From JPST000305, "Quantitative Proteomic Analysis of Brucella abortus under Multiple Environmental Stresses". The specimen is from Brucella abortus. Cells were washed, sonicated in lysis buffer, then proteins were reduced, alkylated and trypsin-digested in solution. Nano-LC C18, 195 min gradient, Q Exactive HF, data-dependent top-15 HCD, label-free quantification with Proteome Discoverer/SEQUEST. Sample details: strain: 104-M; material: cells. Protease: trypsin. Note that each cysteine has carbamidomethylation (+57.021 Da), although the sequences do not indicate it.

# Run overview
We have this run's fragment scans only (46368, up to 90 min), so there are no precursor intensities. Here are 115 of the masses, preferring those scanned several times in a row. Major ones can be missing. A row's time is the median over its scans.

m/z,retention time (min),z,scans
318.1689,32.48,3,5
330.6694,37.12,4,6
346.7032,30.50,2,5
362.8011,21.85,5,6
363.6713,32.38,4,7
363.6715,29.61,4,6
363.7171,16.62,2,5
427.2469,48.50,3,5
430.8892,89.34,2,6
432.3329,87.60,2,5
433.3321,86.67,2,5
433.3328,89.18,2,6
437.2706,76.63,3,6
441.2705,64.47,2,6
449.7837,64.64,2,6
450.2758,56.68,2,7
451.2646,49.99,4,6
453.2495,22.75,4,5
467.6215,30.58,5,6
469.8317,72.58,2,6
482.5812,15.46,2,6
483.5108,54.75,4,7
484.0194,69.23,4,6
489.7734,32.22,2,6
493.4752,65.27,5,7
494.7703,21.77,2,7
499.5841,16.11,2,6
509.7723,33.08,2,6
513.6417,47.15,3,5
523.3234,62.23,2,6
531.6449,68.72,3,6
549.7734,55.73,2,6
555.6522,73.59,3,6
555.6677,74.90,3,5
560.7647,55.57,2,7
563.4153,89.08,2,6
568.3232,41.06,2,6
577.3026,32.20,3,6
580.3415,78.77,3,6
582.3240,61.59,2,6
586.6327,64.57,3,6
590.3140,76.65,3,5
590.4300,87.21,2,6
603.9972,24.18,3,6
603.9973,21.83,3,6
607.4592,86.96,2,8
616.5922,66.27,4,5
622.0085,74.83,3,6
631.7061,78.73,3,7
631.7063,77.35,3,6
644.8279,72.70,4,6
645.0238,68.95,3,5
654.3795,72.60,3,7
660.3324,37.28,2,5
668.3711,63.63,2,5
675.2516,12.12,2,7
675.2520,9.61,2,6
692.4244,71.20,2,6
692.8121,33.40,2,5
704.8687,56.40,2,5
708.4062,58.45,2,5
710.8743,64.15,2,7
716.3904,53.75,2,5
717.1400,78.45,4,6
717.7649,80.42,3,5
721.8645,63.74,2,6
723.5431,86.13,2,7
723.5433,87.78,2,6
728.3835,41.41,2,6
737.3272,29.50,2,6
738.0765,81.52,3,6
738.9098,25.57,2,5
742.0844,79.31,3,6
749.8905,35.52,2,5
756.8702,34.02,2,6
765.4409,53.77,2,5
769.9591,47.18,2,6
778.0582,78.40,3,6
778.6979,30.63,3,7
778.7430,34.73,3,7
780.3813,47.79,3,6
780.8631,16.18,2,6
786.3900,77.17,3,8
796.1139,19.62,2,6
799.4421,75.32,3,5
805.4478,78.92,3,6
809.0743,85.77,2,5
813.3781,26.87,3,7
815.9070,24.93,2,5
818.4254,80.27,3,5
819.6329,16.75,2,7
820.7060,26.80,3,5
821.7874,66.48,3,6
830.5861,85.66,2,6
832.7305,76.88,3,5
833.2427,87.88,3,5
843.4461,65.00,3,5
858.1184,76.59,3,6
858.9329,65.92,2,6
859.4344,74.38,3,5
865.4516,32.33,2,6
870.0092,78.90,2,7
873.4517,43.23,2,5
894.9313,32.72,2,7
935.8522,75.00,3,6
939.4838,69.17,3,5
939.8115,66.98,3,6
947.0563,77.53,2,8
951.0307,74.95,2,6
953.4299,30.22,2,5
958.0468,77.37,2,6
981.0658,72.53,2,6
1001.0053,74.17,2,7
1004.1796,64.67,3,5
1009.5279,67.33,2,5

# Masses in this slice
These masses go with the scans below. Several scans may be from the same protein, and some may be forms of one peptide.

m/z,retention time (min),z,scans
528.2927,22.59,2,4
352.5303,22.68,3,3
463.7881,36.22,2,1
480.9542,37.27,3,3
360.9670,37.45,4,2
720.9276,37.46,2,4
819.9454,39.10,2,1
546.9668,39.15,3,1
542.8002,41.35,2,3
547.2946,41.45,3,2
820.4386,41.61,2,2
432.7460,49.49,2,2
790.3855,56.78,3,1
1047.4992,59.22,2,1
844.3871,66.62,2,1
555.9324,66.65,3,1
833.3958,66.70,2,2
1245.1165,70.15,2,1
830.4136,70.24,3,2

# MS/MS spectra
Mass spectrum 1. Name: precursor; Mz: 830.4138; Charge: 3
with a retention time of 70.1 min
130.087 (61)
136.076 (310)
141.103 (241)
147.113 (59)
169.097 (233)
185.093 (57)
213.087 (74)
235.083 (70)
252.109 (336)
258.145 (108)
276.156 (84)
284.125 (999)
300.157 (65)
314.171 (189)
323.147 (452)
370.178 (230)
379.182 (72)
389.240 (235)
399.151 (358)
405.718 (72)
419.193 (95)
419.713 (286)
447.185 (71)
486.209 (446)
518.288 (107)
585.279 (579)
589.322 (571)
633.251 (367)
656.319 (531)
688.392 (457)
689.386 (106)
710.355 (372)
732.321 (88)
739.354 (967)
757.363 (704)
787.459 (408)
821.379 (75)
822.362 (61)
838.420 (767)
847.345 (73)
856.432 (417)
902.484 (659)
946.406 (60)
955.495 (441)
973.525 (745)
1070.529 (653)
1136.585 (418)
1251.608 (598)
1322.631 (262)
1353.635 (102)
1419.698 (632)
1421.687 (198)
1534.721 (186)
Interpreted peaks:
147.113 y1
276.156 y2
389.240 y3
518.288 y4
589.322 y5
688.392 y6
787.459 y7
902.484 y8
973.525 y9
1136.585 y10
1251.608 y11
1322.631 y12
1419.698 y13
710.355 y13^2
1534.721 y14
252.109 b2
323.147 b3
486.209 b4
585.279 b5
656.319 b6
757.363 b7
379.182 b7^2
856.432 b8
955.495 b9
1070.529 b10
1353.635 b13
130.087 y1-NH3
258.145 y2-H2O
235.083 b2-NH3
739.354 b7-H2O
370.178 b7-H2O^2
838.420 b8-H2O
419.713 b8-H2O^2
141.103 int(PA-CO)
169.097 int(PA)
185.093 int(DP-CO)
213.087 int(DP)
284.125 int(DPA)
300.157 int(VAE)
314.171 int(VVD)
399.151 int(DPAD)
447.185 int(PADY)
633.251 int(PADYAD)
136.076 imm Y
Candidate sequences:
  NHAYVATVVDPADYADVVAELEK (99%)
Source protein: Bifunctional purine biosynthesis protein PurH (purH, Q57B71)

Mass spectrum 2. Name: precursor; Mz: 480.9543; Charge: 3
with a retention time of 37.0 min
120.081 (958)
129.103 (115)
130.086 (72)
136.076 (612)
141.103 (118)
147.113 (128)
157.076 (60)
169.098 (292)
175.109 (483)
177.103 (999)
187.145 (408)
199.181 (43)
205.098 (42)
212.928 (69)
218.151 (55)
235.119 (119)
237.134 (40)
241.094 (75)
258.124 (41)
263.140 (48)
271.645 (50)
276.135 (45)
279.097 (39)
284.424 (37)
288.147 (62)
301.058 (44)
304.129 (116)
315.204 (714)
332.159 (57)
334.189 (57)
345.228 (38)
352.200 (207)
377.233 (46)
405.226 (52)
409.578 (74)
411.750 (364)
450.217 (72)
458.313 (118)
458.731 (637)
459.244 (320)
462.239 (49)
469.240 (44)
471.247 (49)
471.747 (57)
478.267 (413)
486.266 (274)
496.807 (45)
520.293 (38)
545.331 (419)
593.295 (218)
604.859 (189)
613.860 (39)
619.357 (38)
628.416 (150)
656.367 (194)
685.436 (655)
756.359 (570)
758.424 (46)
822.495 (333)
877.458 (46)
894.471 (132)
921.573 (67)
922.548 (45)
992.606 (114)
Interpreted peaks:
345.228 y3
458.313 y4
628.416 y6
685.436 y7
822.495 y8
411.750 y8^2
921.573 y9
992.606 y10
496.807 y10^2
545.331 y11^2
613.860 y12^2
409.578 y12^3
352.200 b3
520.293 b5
619.357 b6
334.189 b3-H2O
187.145 a2
405.226 int(HPAV)
Candidate sequences:
  TLHPAVHGGLLAVR (99%)
Source protein: Bifunctional purine biosynthesis protein PurH (purH, Q57B71)

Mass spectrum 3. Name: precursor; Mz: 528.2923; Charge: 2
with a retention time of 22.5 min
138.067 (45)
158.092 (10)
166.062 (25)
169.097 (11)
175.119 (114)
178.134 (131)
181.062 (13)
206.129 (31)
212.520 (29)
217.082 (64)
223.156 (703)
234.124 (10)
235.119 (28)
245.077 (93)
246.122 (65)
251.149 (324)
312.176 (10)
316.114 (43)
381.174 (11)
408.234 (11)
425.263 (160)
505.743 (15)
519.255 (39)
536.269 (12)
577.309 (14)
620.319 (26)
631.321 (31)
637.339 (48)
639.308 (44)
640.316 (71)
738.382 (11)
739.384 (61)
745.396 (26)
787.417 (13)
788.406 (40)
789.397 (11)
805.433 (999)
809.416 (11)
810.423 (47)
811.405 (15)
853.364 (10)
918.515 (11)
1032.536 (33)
Interpreted peaks:
175.119 y1
312.176 y2
425.263 y3
637.339 y5
805.433 y7
918.515 y8
251.149 b2
631.321 b6
158.092 y1-NH3
408.234 y3-NH3
620.319 y5-NH3
787.417 y7-H2O
788.406 y7-NH3
223.156 a2
169.097 int(PA)
381.174 int(PAPD)
Candidate sequences:
  HIPAPDLHR (99%)
Source protein: Bifunctional purine biosynthesis protein PurH (purH, Q57B71)
Apparently also in the isolation window: DEAVTYEAR, charge 2, m/z 527.25; its peaks: b2 245.077, b3 316.114, y5 639.308, y6 738.382, y7 809.416

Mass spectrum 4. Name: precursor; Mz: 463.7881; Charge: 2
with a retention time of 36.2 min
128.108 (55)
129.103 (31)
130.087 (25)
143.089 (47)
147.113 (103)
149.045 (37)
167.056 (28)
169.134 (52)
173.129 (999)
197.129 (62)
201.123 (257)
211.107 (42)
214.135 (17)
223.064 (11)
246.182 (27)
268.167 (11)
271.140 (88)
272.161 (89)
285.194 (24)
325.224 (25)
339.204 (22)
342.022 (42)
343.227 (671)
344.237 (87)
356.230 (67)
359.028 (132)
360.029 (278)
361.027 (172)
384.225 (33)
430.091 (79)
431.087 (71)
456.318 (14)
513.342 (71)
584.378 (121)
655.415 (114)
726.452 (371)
Interpreted peaks:
147.113 y1
246.182 y2
456.318 y4
513.342 y5
584.378 y6
655.415 y7
726.452 y8
201.123 b2
272.161 b3
129.103 y1-H2O
130.087 y1-NH3
325.224 y3-H2O
173.129 a2
169.134 int(PV-CO)
197.129 int(PV)
268.167 int(GIP)
271.140 int(AAAG)
339.204 int(AGIP)
Candidate sequences:
  SIAAAGIPVK (99%)
Source protein: Bifunctional purine biosynthesis protein PurH (purH, Q57B71)

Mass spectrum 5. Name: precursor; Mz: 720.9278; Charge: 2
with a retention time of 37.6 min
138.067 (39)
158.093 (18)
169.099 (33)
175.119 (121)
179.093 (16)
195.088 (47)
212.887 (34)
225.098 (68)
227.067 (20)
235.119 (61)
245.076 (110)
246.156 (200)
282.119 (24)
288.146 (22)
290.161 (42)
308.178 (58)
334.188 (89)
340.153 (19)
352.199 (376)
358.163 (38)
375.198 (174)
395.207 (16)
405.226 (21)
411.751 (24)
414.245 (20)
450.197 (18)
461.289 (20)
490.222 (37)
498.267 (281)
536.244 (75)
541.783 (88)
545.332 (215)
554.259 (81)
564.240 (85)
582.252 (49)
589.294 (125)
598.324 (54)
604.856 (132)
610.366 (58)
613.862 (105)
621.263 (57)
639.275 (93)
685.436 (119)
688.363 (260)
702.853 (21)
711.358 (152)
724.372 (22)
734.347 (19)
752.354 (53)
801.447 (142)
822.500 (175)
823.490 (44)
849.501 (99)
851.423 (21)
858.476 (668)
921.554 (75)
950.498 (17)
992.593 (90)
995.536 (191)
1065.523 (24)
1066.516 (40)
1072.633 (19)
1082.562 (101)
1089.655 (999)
The same neutral mass as scan 2, at another charge. Shared peaks include scan 2's b3, y7, y8, y8^2, y9, y10, y11^2 and y12^2.
Interpreted peaks:
175.119 y1
685.436 y7
822.500 y8
411.751 y8^2
921.554 y9
461.289 y9^2
992.593 y10
1089.655 y11
545.332 y11^2
613.862 y12^2
352.199 b3
158.093 y1-NH3
1072.633 y11-NH3
334.188 b3-H2O
405.226 int(HPAV)
Candidate sequences:
  TLHPAVHGGLLAVR (99%)
Source protein: Bifunctional purine biosynthesis protein PurH (purH, Q57B71)
Apparently also in the isolation window: EDLSHGIVVDEAR, charge 2, m/z 720.36; its peaks: b2 245.076, y2 246.156, b3 358.163, y3 375.198, b5 582.252, y5 589.294, b6 639.275, y6 688.363, b7 752.354, y7 801.447, b8 851.423, b9 950.498, b10 1065.523, y10 1082.562

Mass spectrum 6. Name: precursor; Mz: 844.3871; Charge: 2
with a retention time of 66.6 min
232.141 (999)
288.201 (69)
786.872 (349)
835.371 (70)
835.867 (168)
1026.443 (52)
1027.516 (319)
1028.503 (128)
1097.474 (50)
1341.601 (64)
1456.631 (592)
Interpreted peaks: no ion series assigned
Candidate sequences: not identified

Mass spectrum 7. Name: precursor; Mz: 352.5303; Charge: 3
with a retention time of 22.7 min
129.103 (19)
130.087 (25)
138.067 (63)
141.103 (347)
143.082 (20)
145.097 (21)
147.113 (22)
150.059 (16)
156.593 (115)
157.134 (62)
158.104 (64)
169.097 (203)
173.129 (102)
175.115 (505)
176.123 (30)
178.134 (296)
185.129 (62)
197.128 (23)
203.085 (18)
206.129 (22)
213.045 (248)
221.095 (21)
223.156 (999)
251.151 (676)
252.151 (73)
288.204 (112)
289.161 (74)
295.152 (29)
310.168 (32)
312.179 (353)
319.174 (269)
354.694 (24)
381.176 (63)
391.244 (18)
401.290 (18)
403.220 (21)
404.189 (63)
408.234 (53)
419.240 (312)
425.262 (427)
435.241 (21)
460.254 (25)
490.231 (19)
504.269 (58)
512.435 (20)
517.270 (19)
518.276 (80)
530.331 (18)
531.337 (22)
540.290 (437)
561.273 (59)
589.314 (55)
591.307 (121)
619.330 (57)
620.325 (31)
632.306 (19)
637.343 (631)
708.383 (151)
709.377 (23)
Same neutral mass as scan 3, at another charge and at about the same time. The peaks in common include scan 3's b2, y2, y3 and y5.
Interpreted peaks:
312.179 y2
156.593 y2^2
425.262 y3
540.290 y4
637.343 y5
319.174 y5^2
708.383 y6
354.694 y6^2
403.220 y7^2
251.151 b2
419.240 b4
295.152 y2-NH3
408.234 y3-NH3
619.330 y5-H2O
310.168 y5-H2O^2
223.156 a2
391.244 a4
141.103 int(PA-CO)
169.097 int(PA)
381.176 int(PAPD)
Candidate sequences:
  HIPAPDLHR (99%)
Source protein: Bifunctional purine biosynthesis protein PurH (purH, Q57B71)

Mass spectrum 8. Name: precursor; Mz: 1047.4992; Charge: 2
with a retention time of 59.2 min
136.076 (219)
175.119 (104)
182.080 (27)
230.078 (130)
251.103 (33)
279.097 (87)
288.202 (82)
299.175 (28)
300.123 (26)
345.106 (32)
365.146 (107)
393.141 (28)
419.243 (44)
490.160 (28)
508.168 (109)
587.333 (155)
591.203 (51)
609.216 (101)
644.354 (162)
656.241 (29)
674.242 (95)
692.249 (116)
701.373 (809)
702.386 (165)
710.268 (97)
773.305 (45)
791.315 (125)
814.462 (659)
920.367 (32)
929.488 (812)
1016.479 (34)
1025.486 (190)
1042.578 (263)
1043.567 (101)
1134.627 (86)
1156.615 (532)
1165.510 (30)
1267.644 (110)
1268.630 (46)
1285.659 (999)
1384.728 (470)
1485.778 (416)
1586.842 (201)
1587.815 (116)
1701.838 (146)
Interpreted peaks:
175.119 y1
288.202 y2
419.243 y3
587.333 y5
644.354 y6
701.373 y7
814.462 y8
929.488 y9
1042.578 y10
1156.615 y11
1285.659 y12
1384.728 y13
1485.778 y14
1586.842 y15
1701.838 y16
230.078 b3
393.141 b4
508.168 b5
609.216 b6
710.268 b7
1165.510 b11
1267.644 y12-H2O
1268.630 y12-NH3
490.160 b5-H2O
591.203 b6-H2O
692.249 b7-H2O
791.315 b8-H2O
920.367 b9-H2O
365.146 a4
251.103 int(DY-CO)
279.097 int(DY)
136.076 imm Y
Candidate sequences:
  GGDYDTTVENIDIGGPAMIR (99%)
Source protein: Bifunctional purine biosynthesis protein PurH (purH, Q57B71)

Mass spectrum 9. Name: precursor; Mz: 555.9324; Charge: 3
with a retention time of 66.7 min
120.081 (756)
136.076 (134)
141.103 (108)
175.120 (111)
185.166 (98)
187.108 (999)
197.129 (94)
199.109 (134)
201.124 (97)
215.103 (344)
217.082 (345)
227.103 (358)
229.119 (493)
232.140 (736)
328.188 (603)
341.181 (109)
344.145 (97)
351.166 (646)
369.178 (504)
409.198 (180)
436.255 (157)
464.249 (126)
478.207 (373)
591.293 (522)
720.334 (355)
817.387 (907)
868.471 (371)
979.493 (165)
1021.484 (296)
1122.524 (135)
Interpreted peaks:
175.120 y1
232.140 y2
478.207 y4
591.293 y5
720.334 y6
817.387 y7
409.198 y7^2
1021.484 y9
1122.524 y10
215.103 b2
187.108 a2
199.109 int(PE-CO)
217.082 int(SE)
227.103 int(PE)
120.081 imm F
Candidate sequences:
  DVSEITGFPEIMDGR (99%)
Source protein: Bifunctional purine biosynthesis protein PurH (purH, Q57B71)

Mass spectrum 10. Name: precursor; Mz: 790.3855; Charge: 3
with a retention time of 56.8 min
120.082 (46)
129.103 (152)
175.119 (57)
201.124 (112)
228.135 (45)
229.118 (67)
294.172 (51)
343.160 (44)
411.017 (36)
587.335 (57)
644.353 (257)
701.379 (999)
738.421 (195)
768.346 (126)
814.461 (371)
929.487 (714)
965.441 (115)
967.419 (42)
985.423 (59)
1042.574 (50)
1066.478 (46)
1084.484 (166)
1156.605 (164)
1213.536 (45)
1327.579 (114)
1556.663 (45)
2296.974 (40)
Relative to scan 8, this peptide measures about 275.15 Da heavier. Shared peaks include scan 8's y1, y5, y6, y7, y8, y9, y10 and y11. Moved by the same mass: that scan's b7 to 985.423 (b9 here).
Interpreted peaks:
175.119 y1
587.335 y5
294.172 y5^2
644.353 y6
701.379 y7
814.461 y8
929.487 y9
1042.574 y10
1156.605 y11
985.423 b9
1084.484 b10
1213.536 b11
1327.579 b12
967.419 b9-H2O
1066.478 b10-H2O
201.124 int(TV)
228.135 int(NI)
229.118 int(VE)
343.160 int(VEN)
120.082 imm F
Candidate sequences:
  FKGGDYDTTVENIDIGGPAMIR (90%)
Source protein: Bifunctional purine biosynthesis protein PurH (purH, Q57B71)

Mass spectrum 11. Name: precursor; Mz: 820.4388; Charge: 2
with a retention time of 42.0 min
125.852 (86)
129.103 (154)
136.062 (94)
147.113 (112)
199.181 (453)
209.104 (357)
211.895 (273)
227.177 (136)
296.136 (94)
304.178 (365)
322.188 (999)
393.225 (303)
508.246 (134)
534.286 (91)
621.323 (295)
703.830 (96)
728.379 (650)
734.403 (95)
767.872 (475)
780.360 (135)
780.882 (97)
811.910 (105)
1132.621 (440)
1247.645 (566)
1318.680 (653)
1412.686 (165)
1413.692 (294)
Interpreted peaks:
147.113 y1
534.286 y6
621.323 y7
734.403 y8
1132.621 y12
1247.645 y13
1318.680 y14
728.379 y15^2
322.188 b3
393.225 b4
508.246 b5
129.103 y1-H2O
304.178 b3-H2O
811.910 p-NH3^2
199.181 int(IL-CO)
209.104 int(HA)
227.177 int(IL)
Candidate sequences:
  ALHAN[Deamidated]GVEILSTGGTAK (99%)
Source protein: Bifunctional purine biosynthesis protein PurH (purH, Q57B71)

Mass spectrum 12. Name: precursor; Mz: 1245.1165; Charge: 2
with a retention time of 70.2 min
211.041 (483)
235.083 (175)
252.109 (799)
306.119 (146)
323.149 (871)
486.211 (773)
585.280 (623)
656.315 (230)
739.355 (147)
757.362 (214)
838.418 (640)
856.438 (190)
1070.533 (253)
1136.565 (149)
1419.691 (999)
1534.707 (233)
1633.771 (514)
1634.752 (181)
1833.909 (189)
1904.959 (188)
Same neutral mass as scan 1, at another charge and at about the same time. Recurring here: scan 1's b5, b6, b7, b8, b10, y10, y13 and y14.
Interpreted peaks:
1136.565 y10
1419.691 y13
1534.707 y14
1633.771 y15
1833.909 y17
1904.959 y18
252.109 b2
323.149 b3
486.211 b4
585.280 b5
656.315 b6
757.362 b7
856.438 b8
1070.533 b10
235.083 b2-NH3
306.119 b3-NH3
739.355 b7-H2O
838.418 b8-H2O
Candidate sequences:
  NHAYVATVVDPADYADVVAELEK (90%)
Source protein: Bifunctional purine biosynthesis protein PurH (purH, Q57B71)

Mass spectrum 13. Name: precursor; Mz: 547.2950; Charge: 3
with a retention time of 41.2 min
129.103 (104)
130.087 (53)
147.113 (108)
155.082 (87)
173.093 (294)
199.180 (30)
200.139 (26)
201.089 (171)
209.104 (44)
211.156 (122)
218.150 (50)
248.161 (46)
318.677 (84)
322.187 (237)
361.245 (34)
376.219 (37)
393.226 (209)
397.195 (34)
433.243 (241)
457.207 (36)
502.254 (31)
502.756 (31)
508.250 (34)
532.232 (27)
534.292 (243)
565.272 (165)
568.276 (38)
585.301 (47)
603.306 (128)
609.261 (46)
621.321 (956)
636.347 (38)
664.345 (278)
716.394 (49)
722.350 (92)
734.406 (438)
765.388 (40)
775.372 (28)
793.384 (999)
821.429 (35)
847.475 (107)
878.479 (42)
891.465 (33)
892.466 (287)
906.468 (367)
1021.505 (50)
The same neutral mass as scan 11, at another charge. Recurring here: scan 11's b3, b4, b5, y1, y6, y7 and y8.
Interpreted peaks:
147.113 y1
218.150 y2
376.219 y4
433.243 y5
534.292 y6
621.321 y7
734.406 y8
322.187 b3
393.226 b4
508.250 b5
565.272 b6
664.345 b7
793.384 b8
397.195 b8^2
906.468 b9
129.103 y1-H2O
130.087 y1-NH3
200.139 y2-H2O
603.306 y7-H2O
716.394 y8-H2O
775.372 b8-H2O
636.347 a7
765.388 a8
878.479 a9
155.082 int(TA-H2O)
173.093 int(TA)
209.104 int(HA)
Candidate sequences:
  ALHAN[Deamidated]GVEILSTGGTAK (98%)
Source protein: Bifunctional purine biosynthesis protein PurH (purH, Q57B71)

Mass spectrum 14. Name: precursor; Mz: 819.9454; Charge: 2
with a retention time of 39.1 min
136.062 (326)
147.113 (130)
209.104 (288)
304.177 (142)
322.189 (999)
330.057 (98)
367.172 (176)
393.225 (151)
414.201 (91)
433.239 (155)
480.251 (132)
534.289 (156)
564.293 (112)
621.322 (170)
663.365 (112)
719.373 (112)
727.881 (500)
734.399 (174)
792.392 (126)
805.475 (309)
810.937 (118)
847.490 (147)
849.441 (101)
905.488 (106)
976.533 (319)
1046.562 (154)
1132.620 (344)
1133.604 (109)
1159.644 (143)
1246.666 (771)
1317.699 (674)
Against scan 11, the neutral mass is about 0.99 Da lighter. The peaks in common include that scan's b3, b4, y1, y6, y7, y8 and y12. Shifted by that mass, divided by the ion's charge: scan 11's y13 to 1246.666, y14 to 1317.699, y15^2 to 727.881.
Interpreted peaks:
147.113 y1
433.239 y5
534.289 y6
621.322 y7
734.399 y8
847.490 y9
976.533 y10
1132.620 y12
1246.666 y13
1317.699 y14
727.881 y15^2
322.189 b3
393.225 b4
564.293 b6
663.365 b7
792.392 b8
905.488 b9
480.251 y10-NH3^2
719.373 y15-NH3^2
304.177 b3-H2O
810.937 p-H2O^2
209.104 int(HA)
Candidate sequences:
  ALHANGVEILSTGGTAK (99%)
Source protein: Bifunctional purine biosynthesis protein PurH (purH, Q57B71)

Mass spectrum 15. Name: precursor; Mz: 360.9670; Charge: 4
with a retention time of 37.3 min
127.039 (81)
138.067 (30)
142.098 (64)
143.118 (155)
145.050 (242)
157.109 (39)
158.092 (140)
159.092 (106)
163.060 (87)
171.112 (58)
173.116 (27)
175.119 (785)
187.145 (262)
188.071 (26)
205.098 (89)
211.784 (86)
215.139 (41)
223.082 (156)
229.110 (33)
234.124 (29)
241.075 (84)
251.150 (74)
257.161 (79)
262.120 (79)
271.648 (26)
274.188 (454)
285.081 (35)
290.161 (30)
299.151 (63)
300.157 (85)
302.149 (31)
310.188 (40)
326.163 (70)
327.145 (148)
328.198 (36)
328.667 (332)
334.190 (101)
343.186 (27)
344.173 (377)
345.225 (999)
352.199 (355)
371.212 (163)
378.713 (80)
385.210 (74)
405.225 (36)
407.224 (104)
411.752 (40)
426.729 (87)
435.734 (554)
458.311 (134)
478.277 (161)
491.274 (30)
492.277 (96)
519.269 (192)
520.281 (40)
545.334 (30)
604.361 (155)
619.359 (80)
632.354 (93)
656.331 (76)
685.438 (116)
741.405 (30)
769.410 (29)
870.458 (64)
Same neutral mass as scan 5, at another charge and at about the same time. Recurring here: that scan's b3, y1, y7, y8^2 and y11^2.
Interpreted peaks:
175.119 y1
274.188 y2
345.225 y3
173.116 y3^2
458.311 y4
685.438 y7
411.752 y8^2
545.334 y11^2
215.139 b2
352.199 b3
619.359 b6
378.713 b7^2
407.224 b8^2
870.458 b9
435.734 b9^2
492.277 b10^2
157.109 y1-H2O
158.092 y1-NH3
257.161 y2-NH3
328.198 y3-NH3
334.190 b3-H2O
426.729 b9-H2O^2
187.145 a2
143.118 int(AV-CO)
171.112 int(AV)
251.150 int(LH)
405.225 int(HPAV)
519.269 int(PAVHGG)
Candidate sequences:
  TLHPAVHGGLLAVR (99%)
Source protein: Bifunctional purine biosynthesis protein PurH (purH, Q57B71)

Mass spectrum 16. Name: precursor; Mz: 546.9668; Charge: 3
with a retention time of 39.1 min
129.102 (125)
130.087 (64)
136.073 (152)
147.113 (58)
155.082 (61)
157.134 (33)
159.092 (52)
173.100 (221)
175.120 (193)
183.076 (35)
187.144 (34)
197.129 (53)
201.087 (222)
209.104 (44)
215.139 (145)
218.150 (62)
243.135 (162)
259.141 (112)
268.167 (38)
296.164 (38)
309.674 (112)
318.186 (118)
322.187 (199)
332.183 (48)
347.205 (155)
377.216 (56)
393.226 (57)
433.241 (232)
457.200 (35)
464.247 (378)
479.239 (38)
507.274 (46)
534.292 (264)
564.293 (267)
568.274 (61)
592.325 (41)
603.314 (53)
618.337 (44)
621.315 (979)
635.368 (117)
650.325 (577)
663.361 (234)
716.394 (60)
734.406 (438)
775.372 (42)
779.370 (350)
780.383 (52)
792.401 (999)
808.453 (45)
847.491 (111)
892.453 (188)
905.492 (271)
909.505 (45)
The same neutral mass as scan 14, in a different charge state and at about the same time. The peaks in common include scan 14's b8, b9, y1, y5, y6, y7, y8 and y9.
Interpreted peaks:
147.113 y1
218.150 y2
433.241 y5
534.292 y6
621.315 y7
734.406 y8
847.491 y9
322.187 b3
393.226 b4
507.274 b5
564.293 b6
663.361 b7
332.183 b7^2
792.401 b8
905.492 b9
129.102 y1-H2O
130.087 y1-NH3
603.314 y7-H2O
716.394 y8-H2O
775.372 b8-NH3
157.134 a2
635.368 a7
209.104 int(HA)
215.139 int(EI-CO)
243.135 int(EI)
Candidate sequences:
  ALHANGVEILSTGGTAK (99%)
Source protein: Bifunctional purine biosynthesis protein PurH (purH, Q57B71)
Apparently also in the isolation window: EALEWSTTR, charge 2, m/z 546.77; its peaks: y1 175.120, b2 201.087, y3 377.216, y4 464.247, y5 650.325, y6 779.370, y7 892.453

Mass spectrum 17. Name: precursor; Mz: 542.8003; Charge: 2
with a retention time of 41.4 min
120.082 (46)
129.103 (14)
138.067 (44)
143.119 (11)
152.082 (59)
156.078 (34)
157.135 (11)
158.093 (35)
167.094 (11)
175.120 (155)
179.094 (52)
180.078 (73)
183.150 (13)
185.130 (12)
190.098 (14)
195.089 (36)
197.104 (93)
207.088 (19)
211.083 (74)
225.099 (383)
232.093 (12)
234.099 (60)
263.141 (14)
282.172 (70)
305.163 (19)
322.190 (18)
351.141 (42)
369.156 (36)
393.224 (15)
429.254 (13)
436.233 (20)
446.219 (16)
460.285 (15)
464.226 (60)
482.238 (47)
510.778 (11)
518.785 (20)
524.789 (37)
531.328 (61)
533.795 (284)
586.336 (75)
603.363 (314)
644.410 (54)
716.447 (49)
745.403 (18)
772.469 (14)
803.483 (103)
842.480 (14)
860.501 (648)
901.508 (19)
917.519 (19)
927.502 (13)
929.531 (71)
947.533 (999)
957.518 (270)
Interpreted peaks:
175.120 y1
322.190 y2
393.224 y3
603.363 y5
716.447 y6
803.483 y7
860.501 y8
947.533 y9
225.099 b2
369.156 b4
482.238 b5
158.093 y1-NH3
305.163 y2-NH3
586.336 y5-NH3
929.531 y9-H2O
207.088 b2-H2O
351.141 b4-H2O
464.226 b5-H2O
745.403 b8-H2O
197.104 a2
533.795 p-H2O^2
157.135 int(LA-CO)
185.130 int(LA)
232.093 int(SGS)
120.082 imm F
Candidate sequences:
  HSGSLPLAFR (99%)
Source protein: Bifunctional purine biosynthesis protein PurH (purH, Q57B71)

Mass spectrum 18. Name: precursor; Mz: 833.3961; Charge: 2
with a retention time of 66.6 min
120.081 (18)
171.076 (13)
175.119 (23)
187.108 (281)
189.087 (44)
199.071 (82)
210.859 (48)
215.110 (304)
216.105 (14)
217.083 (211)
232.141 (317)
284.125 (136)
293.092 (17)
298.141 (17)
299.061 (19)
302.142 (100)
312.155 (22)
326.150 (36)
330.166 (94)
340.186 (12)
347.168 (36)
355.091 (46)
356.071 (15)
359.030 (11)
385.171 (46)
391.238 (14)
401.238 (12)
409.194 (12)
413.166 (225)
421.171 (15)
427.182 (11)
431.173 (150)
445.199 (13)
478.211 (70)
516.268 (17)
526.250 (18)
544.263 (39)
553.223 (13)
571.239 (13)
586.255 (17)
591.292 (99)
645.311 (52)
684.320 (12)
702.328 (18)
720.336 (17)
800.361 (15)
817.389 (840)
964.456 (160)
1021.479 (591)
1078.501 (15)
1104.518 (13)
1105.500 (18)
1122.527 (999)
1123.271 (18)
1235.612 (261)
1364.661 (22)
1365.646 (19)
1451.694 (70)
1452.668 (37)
The same neutral mass as scan 9, at another charge and at about the same time. Shared peaks include that scan's y2, y4, y5, y6, y7, y7^2, y9 and y10.
Interpreted peaks:
175.119 y1
232.141 y2
347.168 y3
478.211 y4
591.292 y5
720.336 y6
817.389 y7
409.194 y7^2
964.456 y8
1021.479 y9
1122.527 y10
1235.612 y11
1364.661 y12
1451.694 y13
544.263 b5
645.311 b6
702.328 b7
800.361 y7-NH3
1104.518 y10-H2O
1105.500 y10-NH3
284.125 b3-H2O
413.166 b4-H2O
526.250 b5-H2O
684.320 b7-H2O
187.108 a2
516.268 a5
189.087 int(SE-CO)
199.071 int(SE-H2O)
217.083 int(SE)
312.155 int(SEI-H2O)
330.166 int(SEI)
340.186 int(PEI)
586.255 int(PEIMD)
120.081 imm F
Candidate sequences:
  DVSEITGFPEIMDGR (99%)
Source protein: Bifunctional purine biosynthesis protein PurH (purH, Q57B71)

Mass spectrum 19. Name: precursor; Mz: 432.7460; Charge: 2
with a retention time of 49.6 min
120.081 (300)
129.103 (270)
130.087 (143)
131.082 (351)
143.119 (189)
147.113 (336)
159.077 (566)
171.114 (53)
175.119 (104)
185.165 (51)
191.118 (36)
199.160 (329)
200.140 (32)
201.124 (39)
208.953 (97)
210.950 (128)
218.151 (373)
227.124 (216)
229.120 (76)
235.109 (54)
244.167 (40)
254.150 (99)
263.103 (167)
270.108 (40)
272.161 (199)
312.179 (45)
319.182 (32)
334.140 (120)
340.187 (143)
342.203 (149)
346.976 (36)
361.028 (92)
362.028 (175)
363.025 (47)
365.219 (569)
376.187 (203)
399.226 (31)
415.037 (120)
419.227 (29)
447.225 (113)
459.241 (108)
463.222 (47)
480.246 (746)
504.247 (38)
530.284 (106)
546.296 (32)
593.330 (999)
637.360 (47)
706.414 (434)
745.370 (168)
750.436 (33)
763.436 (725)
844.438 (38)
Interpreted peaks:
147.113 y1
218.151 y2
365.219 y3
480.246 y4
593.330 y5
706.414 y6
763.436 y7
159.077 b2
272.161 b3
129.103 y1-H2O
130.087 y1-NH3
200.140 y2-H2O
201.124 y2-NH3
463.222 y4-NH3
254.150 b3-H2O
131.082 a2
244.167 a3
143.119 int(GL-CO)
171.114 int(GL)
229.120 int(ID)
235.109 int(DF-CO)
263.103 int(DF)
334.140 int(DFA)
342.203 int(LID)
376.187 int(IDF)
399.226 int(GLID)
447.225 int(IDFA)
120.081 imm F
Candidate sequences:
  TGLIDFAK (99%)
Source protein: Bifunctional purine biosynthesis protein PurH (purH, Q57B71)

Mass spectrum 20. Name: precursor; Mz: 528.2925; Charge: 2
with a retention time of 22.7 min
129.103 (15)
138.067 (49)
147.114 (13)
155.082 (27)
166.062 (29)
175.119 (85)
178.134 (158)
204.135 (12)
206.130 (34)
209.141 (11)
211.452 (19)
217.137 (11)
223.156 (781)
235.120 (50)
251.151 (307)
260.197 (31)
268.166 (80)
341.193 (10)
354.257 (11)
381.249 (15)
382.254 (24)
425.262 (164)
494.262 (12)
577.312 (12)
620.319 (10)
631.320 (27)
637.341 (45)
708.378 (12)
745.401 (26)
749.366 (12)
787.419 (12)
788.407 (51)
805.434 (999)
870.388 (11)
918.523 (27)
The same precursor as scan 3 and at about the same time. The peaks in common include that scan's b2, b6, y1, y3, y5, y7 and y8.
Interpreted peaks:
175.119 y1
425.262 y3
637.341 y5
708.378 y6
805.434 y7
918.523 y8
251.151 b2
631.320 b6
620.319 y5-NH3
787.419 y7-H2O
788.407 y7-NH3
223.156 a2
494.262 int(PAPDL)
Candidate sequences:
  HIPAPDLHR (99%)
Source protein: Bifunctional purine biosynthesis protein PurH (purH, Q57B71)

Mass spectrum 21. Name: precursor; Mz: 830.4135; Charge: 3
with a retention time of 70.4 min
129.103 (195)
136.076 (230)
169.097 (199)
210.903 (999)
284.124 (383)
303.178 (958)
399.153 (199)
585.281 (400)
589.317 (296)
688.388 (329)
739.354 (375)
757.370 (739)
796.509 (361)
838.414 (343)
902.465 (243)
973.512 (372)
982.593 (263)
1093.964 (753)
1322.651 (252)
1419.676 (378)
Same neutral mass as scan 12, at another charge and at about the same time. Recurring here: scan 12's b5, b7 and y13.
Interpreted peaks:
589.317 y5
688.388 y6
902.465 y8
973.512 y9
1322.651 y12
1419.676 y13
585.281 b5
757.370 b7
129.103 y1-H2O
739.354 b7-H2O
838.414 b8-H2O
169.097 int(PA)
284.124 int(DPA)
399.153 int(DPAD)
136.076 imm Y
Candidate sequences:
  NHAYVATVVDPADYADVVAELEK (90%)
Source protein: Bifunctional purine biosynthesis protein PurH (purH, Q57B71)

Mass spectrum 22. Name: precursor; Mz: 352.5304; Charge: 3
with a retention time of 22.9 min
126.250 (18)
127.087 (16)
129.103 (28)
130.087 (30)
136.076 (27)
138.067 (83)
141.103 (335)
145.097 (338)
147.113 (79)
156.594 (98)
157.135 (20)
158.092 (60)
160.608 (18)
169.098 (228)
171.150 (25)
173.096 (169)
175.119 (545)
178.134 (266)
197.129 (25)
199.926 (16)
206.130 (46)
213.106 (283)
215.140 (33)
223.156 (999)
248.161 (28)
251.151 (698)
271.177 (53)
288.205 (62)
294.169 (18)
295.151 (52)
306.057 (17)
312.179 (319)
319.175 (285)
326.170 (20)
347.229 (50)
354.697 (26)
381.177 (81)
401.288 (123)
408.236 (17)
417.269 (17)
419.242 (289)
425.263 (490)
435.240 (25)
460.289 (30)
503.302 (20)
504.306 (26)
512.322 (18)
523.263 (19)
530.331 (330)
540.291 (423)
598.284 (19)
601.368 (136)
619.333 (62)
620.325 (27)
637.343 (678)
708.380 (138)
Same precursor as scan 7 and at about the same time. Recurring here: that scan's y2, y2^2, y3, y4, y5, y5^2, y6 and y6^2.
Interpreted peaks:
175.119 y1
312.179 y2
156.594 y2^2
425.263 y3
540.291 y4
637.343 y5
319.175 y5^2
708.380 y6
354.697 y6^2
251.151 b2
419.242 b4
158.092 y1-NH3
294.169 y2-H2O
295.151 y2-NH3
408.236 y3-NH3
523.263 y4-NH3
619.333 y5-H2O
223.156 a2
141.103 int(PA-CO)
169.098 int(PA)
326.170 int(PDL)
381.177 int(PAPD)
Candidate sequences:
  HIPAPDLHR (99%)
Source protein: Bifunctional purine biosynthesis protein PurH (purH, Q57B71)

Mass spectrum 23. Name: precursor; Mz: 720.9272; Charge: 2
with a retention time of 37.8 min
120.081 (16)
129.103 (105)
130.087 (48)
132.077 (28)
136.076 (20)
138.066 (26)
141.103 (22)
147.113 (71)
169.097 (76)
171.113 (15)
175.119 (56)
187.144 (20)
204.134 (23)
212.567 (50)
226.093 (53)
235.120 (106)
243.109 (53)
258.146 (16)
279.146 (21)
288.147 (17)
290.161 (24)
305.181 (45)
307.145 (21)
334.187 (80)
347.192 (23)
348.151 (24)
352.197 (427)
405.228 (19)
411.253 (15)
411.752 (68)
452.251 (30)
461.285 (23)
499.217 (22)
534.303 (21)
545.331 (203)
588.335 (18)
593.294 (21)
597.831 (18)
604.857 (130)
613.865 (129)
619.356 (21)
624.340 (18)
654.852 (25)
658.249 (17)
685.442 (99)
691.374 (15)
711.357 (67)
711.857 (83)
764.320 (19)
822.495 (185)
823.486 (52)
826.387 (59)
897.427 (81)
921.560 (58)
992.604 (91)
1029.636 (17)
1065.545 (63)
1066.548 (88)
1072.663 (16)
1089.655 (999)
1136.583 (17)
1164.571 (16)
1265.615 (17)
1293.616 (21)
The same neutral mass as scan 15, in a different charge state. Shared peaks include scan 15's b3, b6, y1, y7, y8^2 and y11^2.
Interpreted peaks:
175.119 y1
685.442 y7
822.495 y8
411.752 y8^2
921.560 y9
461.285 y9^2
992.604 y10
1089.655 y11
545.331 y11^2
613.865 y12^2
352.197 b3
619.356 b6
334.187 b3-H2O
187.144 a2
141.103 int(PA-CO)
169.097 int(PA)
171.113 int(AV)
235.120 int(HP)
405.228 int(HPAV)
Candidate sequences:
  TLHPAVHGGLLAVR (99%)
Source protein: Bifunctional purine biosynthesis protein PurH (purH, Q57B71)

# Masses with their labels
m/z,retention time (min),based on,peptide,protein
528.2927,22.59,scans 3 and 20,HIPAPDLHR,purH
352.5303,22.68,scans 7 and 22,HIPAPDLHR,purH
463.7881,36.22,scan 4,SIAAAGIPVK,purH
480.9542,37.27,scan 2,TLHPAVHGGLLAVR,purH
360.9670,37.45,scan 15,TLHPAVHGGLLAVR,purH
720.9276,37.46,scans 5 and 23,TLHPAVHGGLLAVR,purH
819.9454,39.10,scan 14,ALHANGVEILSTGGTAK,purH
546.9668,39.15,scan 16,ALHANGVEILSTGGTAK,purH
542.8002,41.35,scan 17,HSGSLPLAFR,purH
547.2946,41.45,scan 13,ALHAN[Deamidated]GVEILSTGGTAK,purH
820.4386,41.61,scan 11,ALHAN[Deamidated]GVEILSTGGTAK,purH
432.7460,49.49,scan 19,TGLIDFAK,purH
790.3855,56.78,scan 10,FKGGDYDTTVENIDIGGPAMIR,purH
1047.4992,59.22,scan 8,GGDYDTTVENIDIGGPAMIR,purH
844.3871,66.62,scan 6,unknown,-
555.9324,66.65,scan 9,DVSEITGFPEIMDGR,purH
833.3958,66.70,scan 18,DVSEITGFPEIMDGR,purH
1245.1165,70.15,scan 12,NHAYVATVVDPADYADVVAELEK,purH
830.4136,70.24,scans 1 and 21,NHAYVATVVDPADYADVVAELEK,purH

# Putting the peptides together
- Scans 1, 2, 3, 4, 5, 7, 8, 9, 10, 11, 12, 13, 14, 15, 16, 17, 18, 19, 20, 21, 22 and 23: 10 peptides of Bifunctional purine biosynthesis protein PurH (purH, Q57B71). These scans cover residues 7-15, 27-76, 79-92, 124-145 and 150-182 of its 538 residues.